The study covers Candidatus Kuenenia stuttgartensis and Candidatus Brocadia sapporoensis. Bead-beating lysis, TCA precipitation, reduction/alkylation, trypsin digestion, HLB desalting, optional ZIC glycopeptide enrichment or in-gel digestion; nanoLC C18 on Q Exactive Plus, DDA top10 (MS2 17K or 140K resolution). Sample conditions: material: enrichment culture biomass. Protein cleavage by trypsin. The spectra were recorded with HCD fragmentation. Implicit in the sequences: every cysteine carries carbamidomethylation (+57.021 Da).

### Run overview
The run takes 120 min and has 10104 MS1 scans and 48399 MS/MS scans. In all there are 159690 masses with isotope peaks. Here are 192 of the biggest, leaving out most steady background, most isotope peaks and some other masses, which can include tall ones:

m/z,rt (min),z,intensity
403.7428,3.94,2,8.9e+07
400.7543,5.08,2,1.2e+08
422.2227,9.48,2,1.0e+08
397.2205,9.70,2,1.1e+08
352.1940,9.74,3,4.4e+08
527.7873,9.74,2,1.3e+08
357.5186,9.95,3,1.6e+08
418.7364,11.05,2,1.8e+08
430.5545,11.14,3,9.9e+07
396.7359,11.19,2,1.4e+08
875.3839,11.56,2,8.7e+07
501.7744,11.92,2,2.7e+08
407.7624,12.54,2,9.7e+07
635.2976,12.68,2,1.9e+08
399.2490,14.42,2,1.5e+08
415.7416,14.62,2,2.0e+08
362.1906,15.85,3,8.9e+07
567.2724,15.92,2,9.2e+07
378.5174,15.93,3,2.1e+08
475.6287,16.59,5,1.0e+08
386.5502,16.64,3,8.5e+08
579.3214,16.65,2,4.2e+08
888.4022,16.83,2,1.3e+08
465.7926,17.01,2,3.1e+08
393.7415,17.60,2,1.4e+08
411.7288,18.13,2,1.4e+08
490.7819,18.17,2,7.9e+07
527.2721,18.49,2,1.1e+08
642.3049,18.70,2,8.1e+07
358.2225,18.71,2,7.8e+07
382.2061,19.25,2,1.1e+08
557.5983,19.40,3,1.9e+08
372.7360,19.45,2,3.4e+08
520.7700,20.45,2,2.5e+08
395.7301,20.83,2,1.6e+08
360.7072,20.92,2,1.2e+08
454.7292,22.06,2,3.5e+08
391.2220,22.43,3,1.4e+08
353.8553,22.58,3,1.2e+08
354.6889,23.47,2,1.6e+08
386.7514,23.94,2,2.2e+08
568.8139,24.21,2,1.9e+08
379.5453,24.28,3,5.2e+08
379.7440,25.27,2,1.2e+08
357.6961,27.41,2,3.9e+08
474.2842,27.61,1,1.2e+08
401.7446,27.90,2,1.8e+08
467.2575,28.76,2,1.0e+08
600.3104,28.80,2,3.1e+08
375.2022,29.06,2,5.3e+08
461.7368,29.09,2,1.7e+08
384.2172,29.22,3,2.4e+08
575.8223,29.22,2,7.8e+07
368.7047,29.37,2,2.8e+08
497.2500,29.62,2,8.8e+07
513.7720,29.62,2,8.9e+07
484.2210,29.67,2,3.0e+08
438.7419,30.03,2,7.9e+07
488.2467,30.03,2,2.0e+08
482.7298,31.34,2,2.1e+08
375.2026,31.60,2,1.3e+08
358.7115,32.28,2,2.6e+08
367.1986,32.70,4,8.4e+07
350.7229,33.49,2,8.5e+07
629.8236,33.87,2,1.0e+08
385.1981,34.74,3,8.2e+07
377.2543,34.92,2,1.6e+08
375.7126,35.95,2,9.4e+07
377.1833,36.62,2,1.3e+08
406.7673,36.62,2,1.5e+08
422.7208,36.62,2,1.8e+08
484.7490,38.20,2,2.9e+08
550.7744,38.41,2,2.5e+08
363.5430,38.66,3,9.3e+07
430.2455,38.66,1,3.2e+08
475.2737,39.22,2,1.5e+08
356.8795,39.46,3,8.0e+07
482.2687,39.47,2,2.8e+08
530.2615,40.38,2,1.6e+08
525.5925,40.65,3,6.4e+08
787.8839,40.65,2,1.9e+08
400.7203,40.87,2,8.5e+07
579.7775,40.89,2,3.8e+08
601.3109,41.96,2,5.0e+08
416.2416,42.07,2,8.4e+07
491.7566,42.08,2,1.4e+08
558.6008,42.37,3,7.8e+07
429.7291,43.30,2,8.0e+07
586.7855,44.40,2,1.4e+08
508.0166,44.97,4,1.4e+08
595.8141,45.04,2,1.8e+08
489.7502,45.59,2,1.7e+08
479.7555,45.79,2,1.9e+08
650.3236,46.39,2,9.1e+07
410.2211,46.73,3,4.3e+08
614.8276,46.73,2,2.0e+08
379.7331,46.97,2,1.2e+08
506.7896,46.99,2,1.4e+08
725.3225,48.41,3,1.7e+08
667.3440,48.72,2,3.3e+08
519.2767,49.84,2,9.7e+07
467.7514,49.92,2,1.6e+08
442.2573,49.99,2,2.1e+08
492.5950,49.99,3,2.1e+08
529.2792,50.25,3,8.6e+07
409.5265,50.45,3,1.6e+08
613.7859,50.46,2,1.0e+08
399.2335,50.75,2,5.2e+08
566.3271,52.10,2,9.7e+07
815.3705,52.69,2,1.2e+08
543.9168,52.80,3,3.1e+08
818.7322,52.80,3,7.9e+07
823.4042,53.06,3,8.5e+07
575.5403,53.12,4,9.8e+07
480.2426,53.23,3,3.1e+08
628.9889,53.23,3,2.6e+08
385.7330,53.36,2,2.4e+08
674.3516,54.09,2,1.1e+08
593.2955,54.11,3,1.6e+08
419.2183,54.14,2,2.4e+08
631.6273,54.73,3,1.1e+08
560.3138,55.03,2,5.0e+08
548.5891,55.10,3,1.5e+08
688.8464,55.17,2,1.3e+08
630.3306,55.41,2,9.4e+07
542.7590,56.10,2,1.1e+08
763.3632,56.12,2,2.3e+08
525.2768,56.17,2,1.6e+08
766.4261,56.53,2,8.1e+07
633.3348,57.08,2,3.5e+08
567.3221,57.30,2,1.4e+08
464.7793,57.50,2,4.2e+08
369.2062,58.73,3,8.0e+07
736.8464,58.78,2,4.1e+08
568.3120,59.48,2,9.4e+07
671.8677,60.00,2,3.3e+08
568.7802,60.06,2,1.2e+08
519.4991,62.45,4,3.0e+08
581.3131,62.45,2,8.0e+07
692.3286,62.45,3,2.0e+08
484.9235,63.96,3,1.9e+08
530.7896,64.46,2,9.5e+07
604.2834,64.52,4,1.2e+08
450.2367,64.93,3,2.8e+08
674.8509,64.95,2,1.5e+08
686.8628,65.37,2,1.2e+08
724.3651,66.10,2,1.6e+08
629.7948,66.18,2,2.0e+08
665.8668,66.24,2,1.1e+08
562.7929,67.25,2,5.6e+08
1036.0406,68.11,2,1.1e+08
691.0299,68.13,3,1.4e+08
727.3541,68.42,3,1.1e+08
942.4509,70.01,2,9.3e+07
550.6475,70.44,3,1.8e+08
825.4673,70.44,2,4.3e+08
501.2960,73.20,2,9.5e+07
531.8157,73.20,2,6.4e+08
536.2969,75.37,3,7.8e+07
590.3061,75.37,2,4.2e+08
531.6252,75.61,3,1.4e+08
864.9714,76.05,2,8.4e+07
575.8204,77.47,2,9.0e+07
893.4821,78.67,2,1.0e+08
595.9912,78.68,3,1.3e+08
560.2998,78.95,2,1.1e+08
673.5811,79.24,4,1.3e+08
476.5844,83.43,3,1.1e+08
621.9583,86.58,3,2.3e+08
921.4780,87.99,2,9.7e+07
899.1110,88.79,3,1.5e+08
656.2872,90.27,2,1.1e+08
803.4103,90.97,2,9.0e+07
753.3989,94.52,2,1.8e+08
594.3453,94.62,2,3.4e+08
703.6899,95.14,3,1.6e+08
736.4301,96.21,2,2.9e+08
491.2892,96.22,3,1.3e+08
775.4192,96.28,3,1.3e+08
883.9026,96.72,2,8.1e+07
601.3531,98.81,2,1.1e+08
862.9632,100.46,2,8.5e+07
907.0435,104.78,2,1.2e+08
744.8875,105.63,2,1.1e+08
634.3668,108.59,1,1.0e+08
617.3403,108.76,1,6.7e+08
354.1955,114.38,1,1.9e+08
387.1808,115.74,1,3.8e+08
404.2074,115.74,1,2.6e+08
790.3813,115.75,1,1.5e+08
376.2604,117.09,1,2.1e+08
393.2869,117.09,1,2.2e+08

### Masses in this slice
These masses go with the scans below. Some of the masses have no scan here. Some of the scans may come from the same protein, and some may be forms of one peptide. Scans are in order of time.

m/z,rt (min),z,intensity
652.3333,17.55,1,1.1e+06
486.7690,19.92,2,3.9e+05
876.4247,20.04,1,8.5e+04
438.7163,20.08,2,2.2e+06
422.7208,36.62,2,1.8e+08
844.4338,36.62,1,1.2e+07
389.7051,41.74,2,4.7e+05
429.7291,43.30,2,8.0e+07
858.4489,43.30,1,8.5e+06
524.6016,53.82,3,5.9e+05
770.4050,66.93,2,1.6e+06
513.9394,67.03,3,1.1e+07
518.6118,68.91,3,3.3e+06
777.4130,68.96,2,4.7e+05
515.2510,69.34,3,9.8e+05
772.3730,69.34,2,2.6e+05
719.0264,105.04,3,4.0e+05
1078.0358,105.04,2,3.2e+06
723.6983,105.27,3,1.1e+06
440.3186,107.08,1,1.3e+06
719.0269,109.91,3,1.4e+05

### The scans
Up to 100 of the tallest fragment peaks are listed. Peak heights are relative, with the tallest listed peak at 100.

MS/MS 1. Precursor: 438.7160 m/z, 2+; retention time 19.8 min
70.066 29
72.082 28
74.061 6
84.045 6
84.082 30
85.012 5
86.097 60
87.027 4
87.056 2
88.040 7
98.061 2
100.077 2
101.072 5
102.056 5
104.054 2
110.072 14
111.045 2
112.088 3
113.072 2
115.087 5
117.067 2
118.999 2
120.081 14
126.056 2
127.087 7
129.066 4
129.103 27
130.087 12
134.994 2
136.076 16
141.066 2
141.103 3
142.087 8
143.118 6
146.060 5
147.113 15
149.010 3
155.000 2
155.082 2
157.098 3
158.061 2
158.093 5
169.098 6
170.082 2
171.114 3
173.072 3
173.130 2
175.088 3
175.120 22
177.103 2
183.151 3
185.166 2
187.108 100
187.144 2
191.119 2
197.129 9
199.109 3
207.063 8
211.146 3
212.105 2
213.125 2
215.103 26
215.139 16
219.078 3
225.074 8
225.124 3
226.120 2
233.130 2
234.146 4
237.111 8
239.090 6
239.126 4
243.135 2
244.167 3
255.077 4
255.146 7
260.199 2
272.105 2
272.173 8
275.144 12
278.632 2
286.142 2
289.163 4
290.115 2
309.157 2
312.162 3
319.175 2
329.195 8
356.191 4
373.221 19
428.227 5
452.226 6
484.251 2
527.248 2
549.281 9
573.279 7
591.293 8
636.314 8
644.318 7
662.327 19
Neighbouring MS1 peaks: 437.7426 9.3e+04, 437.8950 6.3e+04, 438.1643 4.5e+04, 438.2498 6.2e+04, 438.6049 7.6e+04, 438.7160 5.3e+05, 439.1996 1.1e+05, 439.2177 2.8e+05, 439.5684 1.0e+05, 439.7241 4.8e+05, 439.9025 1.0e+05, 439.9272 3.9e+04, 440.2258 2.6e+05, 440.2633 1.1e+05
Best hit: DVAW(diox)TPR
Confidence: 0.90
Competing matches: none close
Source protein: Putative outer membrane protein (OMP) (KSMBR1_1628, Q1PZX1, Kuenenia stuttgartiensis)
Marked peaks: 70.066 is immonium P; 72.082 is immonium V; 74.061 is immonium T; 88.040 is a1; 112.088 is immonium R-NH3; 158.093 is y1-NH3; 175.120 is y1; 187.108 is a2; 215.103 is b2; 255.146 is y2-NH3; 272.173 is y2; 286.142 is b3; 356.191 is y3-NH3; 373.221 is y3; 573.279 is y4-H2O; 591.293 is y4; 644.318 is y5-H2O; 662.327 is y5

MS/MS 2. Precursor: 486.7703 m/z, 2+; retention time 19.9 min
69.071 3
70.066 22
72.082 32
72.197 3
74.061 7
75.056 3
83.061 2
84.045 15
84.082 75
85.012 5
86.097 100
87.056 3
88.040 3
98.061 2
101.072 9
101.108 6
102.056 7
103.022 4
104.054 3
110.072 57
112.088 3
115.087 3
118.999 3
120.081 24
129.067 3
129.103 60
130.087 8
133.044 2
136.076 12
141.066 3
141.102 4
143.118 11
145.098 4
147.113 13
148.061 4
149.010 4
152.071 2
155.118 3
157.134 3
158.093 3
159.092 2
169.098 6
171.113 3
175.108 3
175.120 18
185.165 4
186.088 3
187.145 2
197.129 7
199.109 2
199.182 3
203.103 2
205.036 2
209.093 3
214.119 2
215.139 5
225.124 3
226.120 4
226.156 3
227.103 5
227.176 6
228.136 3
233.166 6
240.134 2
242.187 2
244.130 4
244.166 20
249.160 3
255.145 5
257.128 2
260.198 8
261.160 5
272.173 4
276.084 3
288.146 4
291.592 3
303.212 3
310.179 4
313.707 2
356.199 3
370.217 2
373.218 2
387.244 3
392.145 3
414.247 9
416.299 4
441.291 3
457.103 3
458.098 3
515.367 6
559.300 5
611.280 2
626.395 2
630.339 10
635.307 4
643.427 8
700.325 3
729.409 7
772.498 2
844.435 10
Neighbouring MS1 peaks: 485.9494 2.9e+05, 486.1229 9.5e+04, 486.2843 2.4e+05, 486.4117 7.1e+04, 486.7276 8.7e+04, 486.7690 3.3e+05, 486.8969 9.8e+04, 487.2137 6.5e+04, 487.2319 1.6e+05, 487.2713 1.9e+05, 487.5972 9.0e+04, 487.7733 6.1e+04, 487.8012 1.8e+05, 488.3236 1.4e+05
Against scan 1, this peptide measures about 96.11 Da heavier. Recurring here: that scan's y1, y2 and y3.
Best hit: KDVAWTPR
Confidence: 0.98
Competing matches: none close
Source protein: Putative outer membrane protein (OMP) (KSMBR1_1628, Q1PZX1, Kuenenia stuttgartiensis)
Marked peaks: 70.066 is immonium P; 72.082 is immonium V; 74.061 is immonium T; 84.082 is immonium K-NH3; 88.040 is immonium D; 101.108 is a1; 112.088 is immonium R-NH3; 158.093 is y1-NH3; 159.092 is immonium W; 175.120 is y1; 199.109 is b4-NH3++; 226.120 is b2-H2O; 227.103 is b2-NH3; 244.130 is b2; 255.145 is y2-NH3; 272.173 is y2; 356.199 is y3-NH3; 373.218 is y3; 559.300 is y4; 630.339 is y5; 729.409 is y6; 844.435 is y7

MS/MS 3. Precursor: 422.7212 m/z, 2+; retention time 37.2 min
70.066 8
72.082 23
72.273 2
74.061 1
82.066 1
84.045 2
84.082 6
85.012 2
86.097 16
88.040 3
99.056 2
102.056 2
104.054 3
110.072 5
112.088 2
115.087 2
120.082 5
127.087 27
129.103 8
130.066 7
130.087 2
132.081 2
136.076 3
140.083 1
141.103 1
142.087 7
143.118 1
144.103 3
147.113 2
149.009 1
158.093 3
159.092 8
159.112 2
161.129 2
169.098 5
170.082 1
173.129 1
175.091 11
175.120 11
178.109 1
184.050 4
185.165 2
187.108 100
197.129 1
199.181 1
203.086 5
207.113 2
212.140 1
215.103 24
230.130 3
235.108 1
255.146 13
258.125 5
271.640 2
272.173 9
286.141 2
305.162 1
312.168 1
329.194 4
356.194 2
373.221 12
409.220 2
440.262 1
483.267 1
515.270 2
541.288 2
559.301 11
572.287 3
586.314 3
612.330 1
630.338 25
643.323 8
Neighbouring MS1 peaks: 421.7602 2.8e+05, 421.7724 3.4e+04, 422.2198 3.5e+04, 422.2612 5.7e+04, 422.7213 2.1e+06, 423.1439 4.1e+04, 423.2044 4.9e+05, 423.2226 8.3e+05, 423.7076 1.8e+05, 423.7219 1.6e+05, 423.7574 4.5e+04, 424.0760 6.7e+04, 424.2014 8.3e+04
Relative to scan 1, this peptide measures about 31.99 Da lighter. Shared peaks include scan 1's b2, b3, y1, y2 and y3. Moved by the same mass: scan 1's y4 to 559.301, y5 to 630.338.
Best hit: DVAWTPR
Confidence: 0.99
Competing matches: none close
Source protein: Putative outer membrane protein (OMP) (KSMBR1_1628, Q1PZX1, Kuenenia stuttgartiensis)
Marked peaks: 70.066 is immonium P; 72.082 is immonium V; 74.061 is immonium T; 88.040 is a1; 112.088 is immonium R-NH3; 158.093 is y1-NH3; 159.092 is immonium W; 175.120 is y1; 187.108 is a2; 215.103 is b2; 230.130 is internal-AW-CO; 255.146 is y2-NH3; 258.125 is internal-AW; 271.640 is y4-NH3++; 272.173 is y2; 286.141 is b3; 356.194 is y3-NH3; 373.221 is y3; 541.288 is y4-H2O; 559.301 is y4; 612.330 is y5-H2O; 630.338 is y5

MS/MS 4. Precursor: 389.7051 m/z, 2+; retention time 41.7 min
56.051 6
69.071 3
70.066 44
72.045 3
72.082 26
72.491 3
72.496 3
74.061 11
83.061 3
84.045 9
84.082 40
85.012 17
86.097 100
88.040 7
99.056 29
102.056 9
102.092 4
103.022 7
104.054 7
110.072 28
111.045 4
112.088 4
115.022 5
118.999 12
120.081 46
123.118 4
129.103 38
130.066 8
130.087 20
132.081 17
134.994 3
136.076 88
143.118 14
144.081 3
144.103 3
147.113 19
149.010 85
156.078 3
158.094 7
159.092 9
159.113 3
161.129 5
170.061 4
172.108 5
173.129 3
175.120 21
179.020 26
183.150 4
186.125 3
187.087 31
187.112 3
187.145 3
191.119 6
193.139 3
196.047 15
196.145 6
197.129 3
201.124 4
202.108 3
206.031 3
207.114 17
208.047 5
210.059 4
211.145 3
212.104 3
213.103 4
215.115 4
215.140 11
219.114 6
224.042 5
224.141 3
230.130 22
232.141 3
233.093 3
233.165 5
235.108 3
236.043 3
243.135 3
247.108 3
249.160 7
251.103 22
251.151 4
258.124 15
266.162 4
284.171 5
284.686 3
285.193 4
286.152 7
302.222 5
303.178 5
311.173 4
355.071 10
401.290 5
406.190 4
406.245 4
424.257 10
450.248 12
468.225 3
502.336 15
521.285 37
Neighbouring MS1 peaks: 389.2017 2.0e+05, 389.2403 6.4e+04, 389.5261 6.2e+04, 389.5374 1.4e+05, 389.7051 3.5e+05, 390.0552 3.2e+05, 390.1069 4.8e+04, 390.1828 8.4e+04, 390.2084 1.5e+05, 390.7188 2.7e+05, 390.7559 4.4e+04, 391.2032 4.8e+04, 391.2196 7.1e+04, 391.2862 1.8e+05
Best hit: AWAFAGR
Confidence: 0.98
Competing matches: none close
Source protein: Putative outer membrane protein (OMP) (KSMBR1_1628, Q1PZX1, Kuenenia stuttgartiensis)
Marked peaks: 112.088 is immonium R-NH3; 120.081 is immonium F; 158.094 is y1-NH3; 159.092 is immonium W; 175.120 is y1; 215.115 is y2-NH3; 230.130 is a2; 232.141 is y2; 258.124 is b2; 286.152 is y3-NH3; 303.178 is y3; 450.248 is y4; 521.285 is y5

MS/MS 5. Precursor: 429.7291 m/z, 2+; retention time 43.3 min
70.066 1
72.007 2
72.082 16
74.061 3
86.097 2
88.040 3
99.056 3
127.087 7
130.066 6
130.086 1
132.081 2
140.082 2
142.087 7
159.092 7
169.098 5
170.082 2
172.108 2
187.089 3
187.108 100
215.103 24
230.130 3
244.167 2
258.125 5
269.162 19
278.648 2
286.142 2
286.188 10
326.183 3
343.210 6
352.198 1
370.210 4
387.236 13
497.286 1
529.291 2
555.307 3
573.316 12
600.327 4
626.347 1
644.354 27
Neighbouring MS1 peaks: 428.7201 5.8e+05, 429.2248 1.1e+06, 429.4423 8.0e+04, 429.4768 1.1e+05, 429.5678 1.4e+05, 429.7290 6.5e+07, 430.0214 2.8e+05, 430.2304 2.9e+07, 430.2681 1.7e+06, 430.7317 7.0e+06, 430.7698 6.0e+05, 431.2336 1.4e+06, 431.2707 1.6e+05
Compared with scan 3, this peptide measures about 14.02 Da heavier. Recurring here: scan 3's b2 and b3. Moved by the same mass: that scan's y2 to 286.188, y3 to 387.236, y4 to 573.316, y5 to 644.354.
Best hit: DVAWTPR(me)
Confidence: 0.90
Competing matches: none close
Source protein: Putative outer membrane protein (OMP) (KSMBR1_1628, Q1PZX1, Kuenenia stuttgartiensis)
Marked peaks: 70.066 is immonium P; 72.082 is immonium V; 74.061 is immonium T; 88.040 is a1; 159.092 is immonium W; 172.108 is y1-NH3; 187.108 is a2; 215.103 is b2; 230.130 is internal-AW-CO; 258.125 is internal-AW; 269.162 is y2-NH3; 278.648 is y4-NH3++; 286.142 is b3; 286.188 is y2; 370.210 is y3-NH3; 387.236 is y3; 555.307 is y4-H2O; 573.316 is y4; 626.347 is y5-H2O; 644.354 is y5

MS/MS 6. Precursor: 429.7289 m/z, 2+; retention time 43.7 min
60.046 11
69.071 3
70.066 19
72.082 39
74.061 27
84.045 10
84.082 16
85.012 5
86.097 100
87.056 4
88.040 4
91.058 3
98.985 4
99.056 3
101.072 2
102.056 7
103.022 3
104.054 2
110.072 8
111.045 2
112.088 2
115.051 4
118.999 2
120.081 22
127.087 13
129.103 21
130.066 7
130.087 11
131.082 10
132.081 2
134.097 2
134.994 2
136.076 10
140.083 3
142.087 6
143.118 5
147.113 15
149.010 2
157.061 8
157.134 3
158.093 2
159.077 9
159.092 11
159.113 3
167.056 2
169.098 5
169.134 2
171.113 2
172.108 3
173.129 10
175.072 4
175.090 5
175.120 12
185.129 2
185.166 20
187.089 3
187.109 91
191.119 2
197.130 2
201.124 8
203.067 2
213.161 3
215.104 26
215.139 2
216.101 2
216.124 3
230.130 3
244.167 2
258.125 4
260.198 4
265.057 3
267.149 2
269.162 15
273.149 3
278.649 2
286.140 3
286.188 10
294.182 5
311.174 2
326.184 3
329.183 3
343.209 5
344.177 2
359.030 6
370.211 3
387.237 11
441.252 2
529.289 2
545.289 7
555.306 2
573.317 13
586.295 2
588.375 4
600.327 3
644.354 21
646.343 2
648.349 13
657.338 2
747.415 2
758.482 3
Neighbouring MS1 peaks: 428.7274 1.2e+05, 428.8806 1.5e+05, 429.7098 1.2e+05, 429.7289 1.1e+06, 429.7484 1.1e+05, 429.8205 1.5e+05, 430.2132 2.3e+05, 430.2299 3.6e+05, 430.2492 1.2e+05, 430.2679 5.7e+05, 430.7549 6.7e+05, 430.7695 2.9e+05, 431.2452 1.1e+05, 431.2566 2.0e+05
Best hit: DVAWTPR(me)
Confidence: 0.45
Competing matches: none close
Source protein: Putative outer membrane protein (OMP) (KSMBR1_1628, Q1PZX1, Kuenenia stuttgartiensis), if the peptide is right
Marked peaks: 70.066 is immonium P; 72.082 is immonium V; 74.061 is immonium T; 88.040 is a1; 159.092 is immonium W; 172.108 is y1-NH3; 187.109 is a2; 215.104 is b2; 269.162 is y2-NH3; 278.649 is y4-NH3++; 286.140 is b3; 286.188 is y2; 370.211 is y3-NH3; 387.237 is y3; 555.306 is y4-H2O; 573.317 is y4; 644.354 is y5

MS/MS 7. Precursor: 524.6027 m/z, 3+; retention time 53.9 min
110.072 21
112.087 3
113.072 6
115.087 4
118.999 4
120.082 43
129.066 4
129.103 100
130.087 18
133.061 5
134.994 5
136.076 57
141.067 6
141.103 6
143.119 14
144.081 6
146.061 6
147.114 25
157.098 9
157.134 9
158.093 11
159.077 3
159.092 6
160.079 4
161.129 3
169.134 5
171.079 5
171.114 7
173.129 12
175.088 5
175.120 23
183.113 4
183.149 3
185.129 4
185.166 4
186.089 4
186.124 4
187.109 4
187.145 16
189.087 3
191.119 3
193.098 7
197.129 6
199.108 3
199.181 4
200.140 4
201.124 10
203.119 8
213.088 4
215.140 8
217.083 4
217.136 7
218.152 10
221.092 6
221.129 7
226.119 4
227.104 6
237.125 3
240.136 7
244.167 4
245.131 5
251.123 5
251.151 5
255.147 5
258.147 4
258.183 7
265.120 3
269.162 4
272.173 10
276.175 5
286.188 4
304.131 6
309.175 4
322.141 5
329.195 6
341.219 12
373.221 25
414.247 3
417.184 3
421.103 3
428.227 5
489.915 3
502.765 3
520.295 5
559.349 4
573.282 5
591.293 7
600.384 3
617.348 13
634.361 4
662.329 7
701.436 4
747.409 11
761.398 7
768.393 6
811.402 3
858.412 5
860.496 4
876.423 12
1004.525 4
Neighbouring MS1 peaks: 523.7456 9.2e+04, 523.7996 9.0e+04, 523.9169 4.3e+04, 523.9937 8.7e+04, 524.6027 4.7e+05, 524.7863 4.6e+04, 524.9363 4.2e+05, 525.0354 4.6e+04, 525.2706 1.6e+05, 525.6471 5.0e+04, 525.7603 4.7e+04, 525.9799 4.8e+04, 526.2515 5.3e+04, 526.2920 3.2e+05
Compared with scan 1, the neutral mass is about 695.37 Da heavier. Recurring here: scan 1's y1, y2, y3, y4 and y5.
Best hit: VGYTFKDVAW(diox)TPR
Confidence: 0.90
Competing matches: none close
Source protein: Putative outer membrane protein (OMP) (KSMBR1_1628, Q1PZX1, Kuenenia stuttgartiensis)
Marked peaks: 112.087 is immonium R-NH3; 120.082 is immonium F; 129.103 is a2; 136.076 is immonium Y; 143.119 is internal-VA-CO; 157.098 is b2; 158.093 is y1-NH3; 159.092 is immonium W; 171.114 is internal-VA; 175.120 is y1; 193.098 is internal-GY-CO; 199.108 is internal-TP; 221.092 is internal-GY; 237.125 is internal-YT-CO; 255.147 is y2-NH3; 265.120 is internal-YT; 272.173 is y2; 304.131 is internal-GYT-H2O; 322.141 is internal-GYT; 373.221 is y3; 502.765 is y8++; 573.282 is y4-H2O; 591.293 is y4; 662.329 is y5; 761.398 is y6; 811.402 is b7; 858.412 is y7-H2O; 876.423 is y7; 1004.525 is y8

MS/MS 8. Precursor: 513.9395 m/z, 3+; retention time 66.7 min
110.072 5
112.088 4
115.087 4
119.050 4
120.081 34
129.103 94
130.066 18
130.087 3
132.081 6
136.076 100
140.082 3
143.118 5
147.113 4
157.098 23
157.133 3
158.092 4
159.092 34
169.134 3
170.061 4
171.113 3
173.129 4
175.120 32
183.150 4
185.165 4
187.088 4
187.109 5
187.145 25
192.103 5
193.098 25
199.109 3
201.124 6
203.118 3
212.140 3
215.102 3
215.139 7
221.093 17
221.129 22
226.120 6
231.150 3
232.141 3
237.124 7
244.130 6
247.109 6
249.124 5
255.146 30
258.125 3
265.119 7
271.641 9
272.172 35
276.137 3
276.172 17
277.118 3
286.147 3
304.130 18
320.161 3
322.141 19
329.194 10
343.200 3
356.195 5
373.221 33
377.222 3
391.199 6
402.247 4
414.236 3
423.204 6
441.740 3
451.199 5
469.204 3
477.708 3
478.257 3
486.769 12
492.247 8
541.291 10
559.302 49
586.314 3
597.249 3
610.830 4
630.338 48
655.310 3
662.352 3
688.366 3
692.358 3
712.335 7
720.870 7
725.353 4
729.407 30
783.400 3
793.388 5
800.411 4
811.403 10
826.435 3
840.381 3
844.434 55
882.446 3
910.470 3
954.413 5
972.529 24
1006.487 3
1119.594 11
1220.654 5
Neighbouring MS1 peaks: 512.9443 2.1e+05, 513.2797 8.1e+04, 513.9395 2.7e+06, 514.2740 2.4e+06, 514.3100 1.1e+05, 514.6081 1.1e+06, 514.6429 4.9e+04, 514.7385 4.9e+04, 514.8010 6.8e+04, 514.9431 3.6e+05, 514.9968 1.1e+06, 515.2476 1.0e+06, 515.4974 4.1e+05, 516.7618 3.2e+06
Against scan 7, the neutral mass is about 31.99 Da lighter. Shared peaks include that scan's b2, b7, y1, y2 and y3. Moved by the same mass: scan 7's y4 to 559.302, y5 to 630.338, y6 to 729.407, y7 to 844.434, y8 to 972.529.
Best hit: VGYTFKDVAWTPR
Confidence: 0.99
Competing matches: none close
Source protein: Putative outer membrane protein (OMP) (KSMBR1_1628, Q1PZX1, Kuenenia stuttgartiensis)
Marked peaks: 112.088 is immonium R-NH3; 120.081 is immonium F; 129.103 is a2; 136.076 is immonium Y; 143.118 is internal-VA-CO; 157.098 is b2; 158.092 is y1-NH3; 159.092 is immonium W; 171.113 is internal-VA; 175.120 is y1; 187.109 is internal-DV-CO; 193.098 is internal-GY-CO; 199.109 is internal-TP; 215.102 is internal-DV; 221.093 is internal-GY; 221.129 is internal-TF-CO; 237.124 is internal-YT-CO; 244.130 is internal-KD; 247.109 is internal-YT-H2O; 249.124 is internal-TF; 255.146 is y2-NH3; 258.125 is internal-AW; 265.119 is internal-YT; 271.641 is y4-NH3++; 272.172 is y2; 276.172 is internal-FK; 304.130 is internal-GYT-H2O; 320.161 is b3; 322.141 is internal-GYT; 343.200 is internal-KDV; 356.195 is y3-NH3; 373.221 is y3; 377.222 is internal-TFK; 391.199 is internal-FKD; 414.236 is internal-KDVA; 478.257 is y8-NH3++; 486.769 is y8++; 492.247 is internal-TFKD; 541.291 is y4-H2O; 559.302 is y4; 610.830 is y10++; 630.338 is y5; 692.358 is y11++; 720.870 is y12++; 729.407 is y6; 793.388 is b7-H2O; 811.403 is b7; 844.434 is y7; 910.470 is b8; 972.529 is y8; 1119.594 is y9; 1220.654 is y10

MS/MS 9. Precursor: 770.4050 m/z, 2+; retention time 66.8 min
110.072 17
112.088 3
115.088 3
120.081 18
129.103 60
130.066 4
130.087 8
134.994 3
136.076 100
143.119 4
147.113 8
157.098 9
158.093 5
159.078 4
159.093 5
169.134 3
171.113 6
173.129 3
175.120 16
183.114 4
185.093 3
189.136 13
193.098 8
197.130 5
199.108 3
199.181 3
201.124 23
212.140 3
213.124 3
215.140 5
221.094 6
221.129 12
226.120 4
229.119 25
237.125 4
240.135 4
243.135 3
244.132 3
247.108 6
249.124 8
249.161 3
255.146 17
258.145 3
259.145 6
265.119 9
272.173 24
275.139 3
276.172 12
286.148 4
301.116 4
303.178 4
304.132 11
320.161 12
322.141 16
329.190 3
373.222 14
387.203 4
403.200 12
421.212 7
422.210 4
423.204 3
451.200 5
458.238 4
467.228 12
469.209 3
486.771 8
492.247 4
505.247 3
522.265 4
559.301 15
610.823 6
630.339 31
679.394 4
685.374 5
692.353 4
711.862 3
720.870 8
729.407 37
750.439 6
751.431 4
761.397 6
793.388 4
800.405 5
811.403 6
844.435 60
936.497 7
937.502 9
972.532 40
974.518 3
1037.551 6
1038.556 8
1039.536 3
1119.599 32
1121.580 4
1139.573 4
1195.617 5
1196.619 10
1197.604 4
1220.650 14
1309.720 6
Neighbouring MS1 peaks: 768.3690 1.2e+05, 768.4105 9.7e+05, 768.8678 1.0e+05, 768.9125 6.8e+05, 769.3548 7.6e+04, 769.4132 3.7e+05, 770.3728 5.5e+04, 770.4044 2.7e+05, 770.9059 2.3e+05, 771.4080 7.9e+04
The same neutral mass as scan 8, in a different charge state and at about the same time. Recurring here: scan 8's y7, y8, y8++, y9, y10, y10++, y11++ and y12++.
Best hit: VGYTFKDVAWTPR
Confidence: 0.99
Competing matches: none close
Source protein: Putative outer membrane protein (OMP) (KSMBR1_1628, Q1PZX1, Kuenenia stuttgartiensis)
Marked peaks: 112.088 is immonium R-NH3; 120.081 is immonium F; 129.103 is a2; 136.076 is immonium Y; 143.119 is internal-VA-CO; 157.098 is b2; 158.093 is y1-NH3; 159.093 is immonium W; 171.113 is internal-VA; 175.120 is y1; 193.098 is internal-GY-CO; 199.108 is internal-TP; 221.094 is internal-GY; 221.129 is internal-TF-CO; 237.125 is internal-YT-CO; 244.132 is internal-KD; 247.108 is internal-YT-H2O; 249.124 is internal-TF; 255.146 is y2-NH3; 265.119 is internal-YT; 272.173 is y2; 276.172 is internal-FK; 304.132 is internal-GYT-H2O; 320.161 is b3; 322.141 is internal-GYT; 373.222 is y3; 403.200 is b4-H2O; 421.212 is b4; 469.209 is internal-GYTF; 486.771 is y8++; 492.247 is internal-TFKD; 559.301 is y4; 610.823 is y10++; 630.339 is y5; 692.353 is y11++; 711.862 is y12-H2O++; 720.870 is y12++; 729.407 is y6; 761.397 is p-H2O++; 793.388 is b7-H2O; 811.403 is b7; 844.435 is y7; 972.532 is y8; 1119.599 is y9; 1220.650 is y10

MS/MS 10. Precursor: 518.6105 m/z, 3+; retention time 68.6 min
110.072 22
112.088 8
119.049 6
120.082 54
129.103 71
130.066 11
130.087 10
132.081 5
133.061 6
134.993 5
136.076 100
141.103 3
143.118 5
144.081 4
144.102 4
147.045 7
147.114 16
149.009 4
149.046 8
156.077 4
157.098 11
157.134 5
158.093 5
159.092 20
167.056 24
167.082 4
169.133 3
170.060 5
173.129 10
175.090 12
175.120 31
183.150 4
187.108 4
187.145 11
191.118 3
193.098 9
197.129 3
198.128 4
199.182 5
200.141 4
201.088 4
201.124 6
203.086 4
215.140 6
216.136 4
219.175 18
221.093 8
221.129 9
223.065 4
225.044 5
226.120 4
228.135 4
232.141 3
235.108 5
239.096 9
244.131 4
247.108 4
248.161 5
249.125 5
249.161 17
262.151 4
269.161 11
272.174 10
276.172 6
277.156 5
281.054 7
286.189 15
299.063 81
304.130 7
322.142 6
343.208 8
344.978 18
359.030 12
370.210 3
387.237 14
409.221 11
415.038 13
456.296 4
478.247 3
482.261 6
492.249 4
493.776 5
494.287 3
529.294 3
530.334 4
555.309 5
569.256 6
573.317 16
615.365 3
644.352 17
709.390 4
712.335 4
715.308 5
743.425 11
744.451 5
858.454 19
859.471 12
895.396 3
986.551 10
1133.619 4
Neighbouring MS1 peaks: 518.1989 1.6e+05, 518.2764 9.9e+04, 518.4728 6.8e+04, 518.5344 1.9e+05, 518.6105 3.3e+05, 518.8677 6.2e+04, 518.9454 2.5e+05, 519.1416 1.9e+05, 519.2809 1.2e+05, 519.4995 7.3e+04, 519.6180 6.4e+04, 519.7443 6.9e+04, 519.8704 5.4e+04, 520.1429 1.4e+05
Best hit: no peptide assigned

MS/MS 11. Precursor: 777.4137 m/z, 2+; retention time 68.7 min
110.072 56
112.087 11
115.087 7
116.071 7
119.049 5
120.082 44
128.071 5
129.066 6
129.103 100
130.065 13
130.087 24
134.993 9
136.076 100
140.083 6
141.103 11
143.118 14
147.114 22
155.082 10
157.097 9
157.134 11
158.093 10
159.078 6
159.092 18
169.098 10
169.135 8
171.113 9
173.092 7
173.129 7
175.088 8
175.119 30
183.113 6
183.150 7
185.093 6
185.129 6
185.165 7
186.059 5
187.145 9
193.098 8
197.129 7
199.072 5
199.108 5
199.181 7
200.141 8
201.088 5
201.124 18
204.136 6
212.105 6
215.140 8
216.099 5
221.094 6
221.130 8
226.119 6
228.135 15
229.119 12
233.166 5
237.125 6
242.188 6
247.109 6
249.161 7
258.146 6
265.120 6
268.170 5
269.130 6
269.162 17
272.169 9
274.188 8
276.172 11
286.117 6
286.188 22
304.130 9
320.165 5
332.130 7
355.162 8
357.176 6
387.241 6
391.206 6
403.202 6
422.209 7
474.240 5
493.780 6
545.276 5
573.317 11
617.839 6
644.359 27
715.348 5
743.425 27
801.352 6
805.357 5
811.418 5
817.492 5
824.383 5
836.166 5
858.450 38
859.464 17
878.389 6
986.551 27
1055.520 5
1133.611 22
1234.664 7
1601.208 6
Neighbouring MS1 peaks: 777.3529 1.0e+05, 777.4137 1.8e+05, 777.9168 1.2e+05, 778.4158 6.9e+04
Best hit: VGYTFKDVAWTPR(me)
Confidence: 0.35
Competing matches: none close
Source protein: Putative outer membrane protein (OMP) (KSMBR1_1628, Q1PZX1, Kuenenia stuttgartiensis), if the peptide is right
Marked peaks: 120.082 is immonium F; 129.103 is a2; 136.076 is immonium Y; 143.118 is internal-VA-CO; 157.097 is b2; 159.092 is immonium W; 171.113 is internal-VA; 193.098 is internal-GY-CO; 199.108 is internal-TP; 221.094 is internal-GY; 237.125 is internal-YT-CO; 247.109 is internal-YT-H2O; 265.120 is internal-YT; 269.162 is y2-NH3; 276.172 is internal-FK; 286.188 is y2; 320.165 is b3; 387.241 is y3; 403.202 is b4-H2O; 493.780 is y8++; 573.317 is y4; 617.839 is y10++; 644.359 is y5; 743.425 is y6; 811.418 is b7; 858.450 is y7; 986.551 is y8; 1133.611 is y9; 1234.664 is y10

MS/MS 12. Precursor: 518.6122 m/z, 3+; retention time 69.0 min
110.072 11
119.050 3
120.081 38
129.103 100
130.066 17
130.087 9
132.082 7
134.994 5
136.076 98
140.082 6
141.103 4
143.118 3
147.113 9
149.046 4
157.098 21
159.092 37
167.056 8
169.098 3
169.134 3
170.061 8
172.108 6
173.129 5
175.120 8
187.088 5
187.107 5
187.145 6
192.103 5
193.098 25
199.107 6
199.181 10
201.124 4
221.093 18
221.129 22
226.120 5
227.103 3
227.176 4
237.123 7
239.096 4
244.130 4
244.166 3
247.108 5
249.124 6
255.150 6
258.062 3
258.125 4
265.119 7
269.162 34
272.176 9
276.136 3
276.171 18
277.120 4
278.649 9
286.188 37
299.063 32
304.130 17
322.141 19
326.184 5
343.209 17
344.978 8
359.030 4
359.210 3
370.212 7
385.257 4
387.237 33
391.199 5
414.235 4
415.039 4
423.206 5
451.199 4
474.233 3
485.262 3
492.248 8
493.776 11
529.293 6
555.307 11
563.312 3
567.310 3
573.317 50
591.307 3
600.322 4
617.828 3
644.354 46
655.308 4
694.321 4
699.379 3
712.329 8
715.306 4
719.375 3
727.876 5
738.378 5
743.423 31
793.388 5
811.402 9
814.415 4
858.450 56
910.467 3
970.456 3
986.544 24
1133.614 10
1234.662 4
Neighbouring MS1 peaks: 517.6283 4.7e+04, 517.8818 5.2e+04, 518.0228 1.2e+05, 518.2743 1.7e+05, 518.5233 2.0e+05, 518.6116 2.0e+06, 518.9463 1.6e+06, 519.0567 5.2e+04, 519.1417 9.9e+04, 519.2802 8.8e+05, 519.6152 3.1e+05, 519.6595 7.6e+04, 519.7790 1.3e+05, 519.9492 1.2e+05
Against scan 8, the neutral mass is about 14.02 Da heavier. The peaks in common include scan 8's b2, b7 and b8. Shifted by that mass: that scan's y2 to 286.188, y3 to 387.237, y4 to 573.317, y5 to 644.354, y6 to 743.423.
Best hit: VGYTFKDVAWTPR(me)
Confidence: 0.85
Competing matches: none close
Source protein: Putative outer membrane protein (OMP) (KSMBR1_1628, Q1PZX1, Kuenenia stuttgartiensis)
Marked peaks: 120.081 is immonium F; 129.103 is a2; 136.076 is immonium Y; 157.098 is b2; 159.092 is immonium W; 172.108 is y1-NH3; 193.098 is internal-GY-CO; 199.107 is internal-TP; 221.093 is internal-GY; 221.129 is internal-TF-CO; 237.123 is internal-YT-CO; 244.130 is internal-KD; 247.108 is internal-YT-H2O; 249.124 is internal-TF; 258.125 is internal-AW; 265.119 is internal-YT; 269.162 is y2-NH3; 276.171 is internal-FK; 278.649 is y4-NH3++; 286.188 is y2; 304.130 is internal-GYT-H2O; 322.141 is internal-GYT; 370.212 is y3-NH3; 387.237 is y3; 391.199 is internal-FKD; 414.235 is internal-KDVA; 485.262 is y8-NH3++; 492.248 is internal-TFKD; 493.776 is y8++; 555.307 is y4-H2O; 567.310 is y9++; 573.317 is y4; 644.354 is y5; 727.876 is y12++; 743.423 is y6; 793.388 is b7-H2O; 811.402 is b7; 858.450 is y7; 910.467 is b8; 986.544 is y8; 1133.614 is y9; 1234.662 is y10

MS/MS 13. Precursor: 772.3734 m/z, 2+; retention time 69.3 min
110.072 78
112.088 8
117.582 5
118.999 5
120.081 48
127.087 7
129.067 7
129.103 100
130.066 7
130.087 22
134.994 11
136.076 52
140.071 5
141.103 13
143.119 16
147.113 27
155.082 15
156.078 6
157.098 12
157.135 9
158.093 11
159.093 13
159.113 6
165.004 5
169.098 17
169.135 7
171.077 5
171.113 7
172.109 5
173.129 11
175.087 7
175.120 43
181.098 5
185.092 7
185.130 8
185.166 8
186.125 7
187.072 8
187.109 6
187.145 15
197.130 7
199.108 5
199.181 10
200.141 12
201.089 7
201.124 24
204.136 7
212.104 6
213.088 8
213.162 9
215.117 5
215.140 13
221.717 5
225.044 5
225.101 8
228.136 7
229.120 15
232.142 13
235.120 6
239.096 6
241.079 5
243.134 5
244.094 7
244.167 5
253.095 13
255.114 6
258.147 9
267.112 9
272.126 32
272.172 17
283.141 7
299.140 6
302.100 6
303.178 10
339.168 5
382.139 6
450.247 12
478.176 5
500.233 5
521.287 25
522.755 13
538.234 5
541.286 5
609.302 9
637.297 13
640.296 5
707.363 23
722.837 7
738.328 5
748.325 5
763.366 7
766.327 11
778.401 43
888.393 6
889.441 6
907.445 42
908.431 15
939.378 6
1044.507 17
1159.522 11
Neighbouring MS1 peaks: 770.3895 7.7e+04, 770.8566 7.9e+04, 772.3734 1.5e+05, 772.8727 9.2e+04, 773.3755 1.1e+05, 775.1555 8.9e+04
Against scan 4, the neutral mass is about 765.34 Da heavier. Shared peaks include that scan's y1, y2, y3, y4 and y5.
Best hit: VGDLDHEAWAFAGR
Confidence: 0.99
Competing matches: none close
Source protein: Putative outer membrane protein (OMP) (KSMBR1_1628, Q1PZX1, Kuenenia stuttgartiensis)
Marked peaks: 110.072 is immonium H; 112.088 is immonium R-NH3; 120.081 is immonium F; 129.067 is internal-AG; 129.103 is a2; 157.098 is b2; 158.093 is y1-NH3; 159.093 is immonium W; 175.120 is y1; 201.089 is internal-EA; 201.124 is internal-DL-CO; 215.117 is y2-NH3; 225.101 is internal-DH-CO; 229.120 is internal-DL; 232.142 is y2; 253.095 is internal-DH; 267.112 is internal-HE; 272.126 is b3; 303.178 is y3; 382.139 is internal-DHE; 450.247 is y4; 500.233 is b5; 521.287 is y5; 522.755 is y9++; 609.302 is a6; 637.297 is b6; 707.363 is y6; 722.837 is y13++; 748.325 is b7-H2O; 763.366 is p-H2O++; 766.327 is b7; 778.401 is y7; 889.441 is y8-H2O; 907.445 is y8; 1044.507 is y9; 1159.522 is y10

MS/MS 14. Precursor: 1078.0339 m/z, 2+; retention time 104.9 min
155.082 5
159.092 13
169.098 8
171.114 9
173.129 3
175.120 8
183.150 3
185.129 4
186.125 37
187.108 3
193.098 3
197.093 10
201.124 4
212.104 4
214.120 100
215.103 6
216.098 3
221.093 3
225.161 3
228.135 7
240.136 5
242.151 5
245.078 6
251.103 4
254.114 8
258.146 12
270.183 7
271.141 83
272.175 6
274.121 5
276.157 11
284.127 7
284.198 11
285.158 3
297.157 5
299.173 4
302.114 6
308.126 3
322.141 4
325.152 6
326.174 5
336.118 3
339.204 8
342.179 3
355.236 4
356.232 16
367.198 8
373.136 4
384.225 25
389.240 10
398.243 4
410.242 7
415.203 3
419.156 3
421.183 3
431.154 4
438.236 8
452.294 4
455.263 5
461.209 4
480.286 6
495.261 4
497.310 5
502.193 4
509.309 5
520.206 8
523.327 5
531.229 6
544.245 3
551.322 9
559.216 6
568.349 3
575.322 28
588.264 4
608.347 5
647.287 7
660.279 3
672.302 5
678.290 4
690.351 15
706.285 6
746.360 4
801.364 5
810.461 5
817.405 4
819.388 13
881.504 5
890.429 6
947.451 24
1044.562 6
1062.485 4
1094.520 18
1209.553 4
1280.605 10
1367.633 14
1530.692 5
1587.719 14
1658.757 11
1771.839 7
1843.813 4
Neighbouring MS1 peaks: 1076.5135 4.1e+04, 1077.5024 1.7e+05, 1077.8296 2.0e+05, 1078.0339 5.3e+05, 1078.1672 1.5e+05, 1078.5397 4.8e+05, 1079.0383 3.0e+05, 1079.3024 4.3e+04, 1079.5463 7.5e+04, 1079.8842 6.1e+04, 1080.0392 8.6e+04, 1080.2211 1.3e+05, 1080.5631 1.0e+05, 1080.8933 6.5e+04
Best hit: NVGILAGYSWFGAEDWIEK
Confidence: 0.99
Competing matches: none close
Source protein: Putative outer membrane protein (OMP) (KSMBR1_1628, Q1PZX1, Kuenenia stuttgartiensis)
Marked peaks: 159.092 is immonium W; 171.114 is internal-GI; 185.129 is internal-LA; 186.125 is a2; 193.098 is internal-GY-CO; 197.093 is b2-NH3; 214.120 is b2; 221.093 is internal-GY; 242.151 is internal-LAG; 245.078 is internal-ED; 251.103 is internal-YS; 254.114 is b3-NH3; 258.146 is y2-H2O; 270.183 is internal-VGI; 271.141 is b3; 274.121 is internal-SW; 276.157 is y2; 284.198 is internal-GIL; 302.114 is internal-DW; 308.126 is internal-GYS; 355.236 is internal-GILA; 356.232 is a4; 367.198 is b4-NH3; 373.136 is internal-GAED; 384.225 is b4; 389.240 is y3; 415.203 is internal-DWI; 480.286 is b5-NH3; 497.310 is b5; 502.193 is internal-AEDW; 544.245 is internal-EDWI; 551.322 is b6-NH3; 568.349 is b6; 575.322 is y4; 608.347 is b7-NH3; 690.351 is y5; 819.388 is y6; 890.429 is y7; 947.451 is y8; 1094.520 is y9; 1280.605 is y10; 1367.633 is y11; 1530.692 is y12; 1587.719 is y13; 1658.757 is y14; 1771.839 is y15

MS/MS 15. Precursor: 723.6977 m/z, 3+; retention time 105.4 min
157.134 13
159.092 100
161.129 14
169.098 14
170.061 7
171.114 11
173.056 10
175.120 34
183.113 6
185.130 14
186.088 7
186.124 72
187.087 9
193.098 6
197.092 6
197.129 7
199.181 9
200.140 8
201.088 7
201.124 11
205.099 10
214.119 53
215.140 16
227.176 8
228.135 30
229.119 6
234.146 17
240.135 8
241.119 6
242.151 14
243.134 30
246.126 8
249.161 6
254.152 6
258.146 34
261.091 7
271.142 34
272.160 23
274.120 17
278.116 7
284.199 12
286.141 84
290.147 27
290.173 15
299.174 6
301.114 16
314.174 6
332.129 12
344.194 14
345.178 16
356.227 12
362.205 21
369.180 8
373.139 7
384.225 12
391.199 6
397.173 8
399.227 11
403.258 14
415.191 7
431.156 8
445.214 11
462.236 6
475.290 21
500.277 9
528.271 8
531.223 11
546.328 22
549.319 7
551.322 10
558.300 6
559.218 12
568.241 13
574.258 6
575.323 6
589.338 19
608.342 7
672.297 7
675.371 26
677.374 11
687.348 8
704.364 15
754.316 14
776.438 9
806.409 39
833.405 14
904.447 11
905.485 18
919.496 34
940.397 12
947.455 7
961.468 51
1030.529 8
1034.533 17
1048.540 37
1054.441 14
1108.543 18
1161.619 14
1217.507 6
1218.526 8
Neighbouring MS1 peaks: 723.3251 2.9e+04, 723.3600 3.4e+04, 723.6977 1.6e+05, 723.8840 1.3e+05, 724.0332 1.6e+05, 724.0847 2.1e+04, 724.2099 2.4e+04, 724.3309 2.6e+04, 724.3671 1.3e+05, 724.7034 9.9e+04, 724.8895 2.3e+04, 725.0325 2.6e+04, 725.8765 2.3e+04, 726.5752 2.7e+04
Best hit: NVGILAGYSWFGAEDWIE(me)K
Confidence: 0.45
Competing matches: NVGILAGYSWFGAEDWIEK(me) (0.45)
The doubt is over which residue is modified.
Source protein: Putative outer membrane protein (OMP) (KSMBR1_1628, Q1PZX1, Kuenenia stuttgartiensis)
Marked peaks for the leading candidate: 159.092 is immonium W; 186.124 is a2; 197.092 is b2-NH3; 214.119 is b2; 242.151 is internal-LAG; 271.142 is b3; 272.160 is y2-H2O; 284.199 is internal-GIL; 290.173 is y2; 373.139 is internal-GAED; 384.225 is b4; 403.258 is y3; 431.156 is internal-EDW; 551.322 is b6-NH3; 589.338 is y4; 608.342 is b7-NH3; 704.364 is y5; 833.405 is y6; 904.447 is y7; 961.468 is y8; 1108.543 is y9

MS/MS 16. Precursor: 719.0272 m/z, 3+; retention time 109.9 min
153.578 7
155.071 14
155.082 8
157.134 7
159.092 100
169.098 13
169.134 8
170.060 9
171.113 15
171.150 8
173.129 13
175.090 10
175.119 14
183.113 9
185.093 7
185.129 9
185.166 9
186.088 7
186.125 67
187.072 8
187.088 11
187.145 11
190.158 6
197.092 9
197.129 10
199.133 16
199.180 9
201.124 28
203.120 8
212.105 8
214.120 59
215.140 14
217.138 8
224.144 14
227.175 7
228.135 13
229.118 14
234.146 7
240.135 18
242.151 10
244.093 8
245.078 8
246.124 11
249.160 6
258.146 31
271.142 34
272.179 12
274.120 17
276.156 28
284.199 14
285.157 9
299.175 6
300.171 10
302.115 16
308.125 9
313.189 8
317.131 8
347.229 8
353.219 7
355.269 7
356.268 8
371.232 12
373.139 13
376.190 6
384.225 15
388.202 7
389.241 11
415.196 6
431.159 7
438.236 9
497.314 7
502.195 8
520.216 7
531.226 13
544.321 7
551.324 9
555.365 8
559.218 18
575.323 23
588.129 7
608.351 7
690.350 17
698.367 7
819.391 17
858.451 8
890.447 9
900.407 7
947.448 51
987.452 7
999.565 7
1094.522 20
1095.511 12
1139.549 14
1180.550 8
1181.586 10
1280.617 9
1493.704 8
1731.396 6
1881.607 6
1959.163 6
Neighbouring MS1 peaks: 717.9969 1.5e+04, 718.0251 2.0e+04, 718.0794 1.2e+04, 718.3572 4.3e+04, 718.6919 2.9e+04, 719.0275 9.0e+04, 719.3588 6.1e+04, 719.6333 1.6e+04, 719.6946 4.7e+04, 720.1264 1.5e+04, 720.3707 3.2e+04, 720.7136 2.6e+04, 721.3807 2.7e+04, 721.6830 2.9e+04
The same neutral mass as scan 14, in a different charge state, but 5 min later. Recurring here: that scan's y2, y3, y4, y5, y6, y8, y9 and y10.
Best hit: NVGILAGYSWFGAEDWIEK
Confidence: 0.99
Competing matches: none close
Source protein: Putative outer membrane protein (OMP) (KSMBR1_1628, Q1PZX1, Kuenenia stuttgartiensis)
Marked peaks: 157.134 is internal-LA-CO; 159.092 is immonium W; 171.113 is internal-GI; 185.129 is internal-LA; 186.125 is a2; 197.092 is b2-NH3; 199.180 is internal-IL-CO; 214.120 is b2; 227.175 is internal-IL; 242.151 is internal-LAG; 245.078 is internal-ED; 246.124 is internal-SW-CO; 258.146 is y2-H2O; 271.142 is b3; 272.179 is internal-WI-CO; 274.120 is internal-SW; 276.156 is y2; 284.199 is internal-GIL; 300.171 is internal-WI; 302.115 is internal-DW; 308.125 is internal-GYS; 371.232 is y3-H2O; 373.139 is internal-GAED; 384.225 is b4; 389.241 is y3; 431.159 is internal-EDW; 497.314 is b5; 502.195 is internal-AEDW; 551.324 is b6-NH3; 575.323 is y4; 608.351 is b7-NH3; 690.350 is y5; 819.391 is y6; 858.451 is b9-NH3; 947.448 is y8; 1094.522 is y9; 1280.617 is y10

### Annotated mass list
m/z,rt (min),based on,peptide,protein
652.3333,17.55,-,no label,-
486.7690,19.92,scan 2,KDVAWTPR,Putative outer membrane protein (OMP) (Q1PZX1)
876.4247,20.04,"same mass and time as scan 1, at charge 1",DVAW(diox)TPR,Putative outer membrane protein (OMP) (Q1PZX1)
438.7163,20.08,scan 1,DVAW(diox)TPR,Putative outer membrane protein (OMP) (Q1PZX1)
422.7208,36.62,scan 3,DVAWTPR,Putative outer membrane protein (OMP) (Q1PZX1)
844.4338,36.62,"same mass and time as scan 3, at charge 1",DVAWTPR,Putative outer membrane protein (OMP) (Q1PZX1)
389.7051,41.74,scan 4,AWAFAGR,Putative outer membrane protein (OMP) (Q1PZX1)
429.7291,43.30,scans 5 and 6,DVAWTPR(me),Putative outer membrane protein (OMP) (Q1PZX1)
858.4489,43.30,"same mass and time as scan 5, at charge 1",DVAWTPR(me),Putative outer membrane protein (OMP) (Q1PZX1)
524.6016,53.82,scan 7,VGYTFKDVAW(diox)TPR,Putative outer membrane protein (OMP) (Q1PZX1)
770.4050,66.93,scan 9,VGYTFKDVAWTPR,Putative outer membrane protein (OMP) (Q1PZX1)
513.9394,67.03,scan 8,VGYTFKDVAWTPR,Putative outer membrane protein (OMP) (Q1PZX1)
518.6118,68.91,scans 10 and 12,VGYTFKDVAWTPR(me),Putative outer membrane protein (OMP) (Q1PZX1)
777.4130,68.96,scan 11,VGYTFKDVAWTPR(me) (only a guess),"Putative outer membrane protein (OMP) (Q1PZX1), if the peptide is right"
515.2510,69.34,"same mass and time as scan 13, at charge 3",VGDLDHEAWAFAGR,Putative outer membrane protein (OMP) (Q1PZX1)
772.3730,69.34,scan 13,VGDLDHEAWAFAGR,Putative outer membrane protein (OMP) (Q1PZX1)
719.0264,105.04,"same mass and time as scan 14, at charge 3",NVGILAGYSWFGAEDWIEK,Putative outer membrane protein (OMP) (Q1PZX1)
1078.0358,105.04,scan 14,NVGILAGYSWFGAEDWIEK,Putative outer membrane protein (OMP) (Q1PZX1)
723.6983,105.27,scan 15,NVGILAGYSWFGAEDWIE(me)K (site uncertain),Putative outer membrane protein (OMP) (Q1PZX1)
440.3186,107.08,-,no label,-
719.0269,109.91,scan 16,NVGILAGYSWFGAEDWIEK,Putative outer membrane protein (OMP) (Q1PZX1)

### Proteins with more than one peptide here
- Scans 1, 2, 3, 4, 5, 7, 8, 9, 12, 13, 14, 15 and 16: 6 peptides of Putative outer membrane protein (OMP) (KSMBR1_1628, Q1PZX1, Kuenenia stuttgartiensis). These scans cover residues 378-404 and 520-538 of its 556 residues. Scans 6 and 11 may belong here too.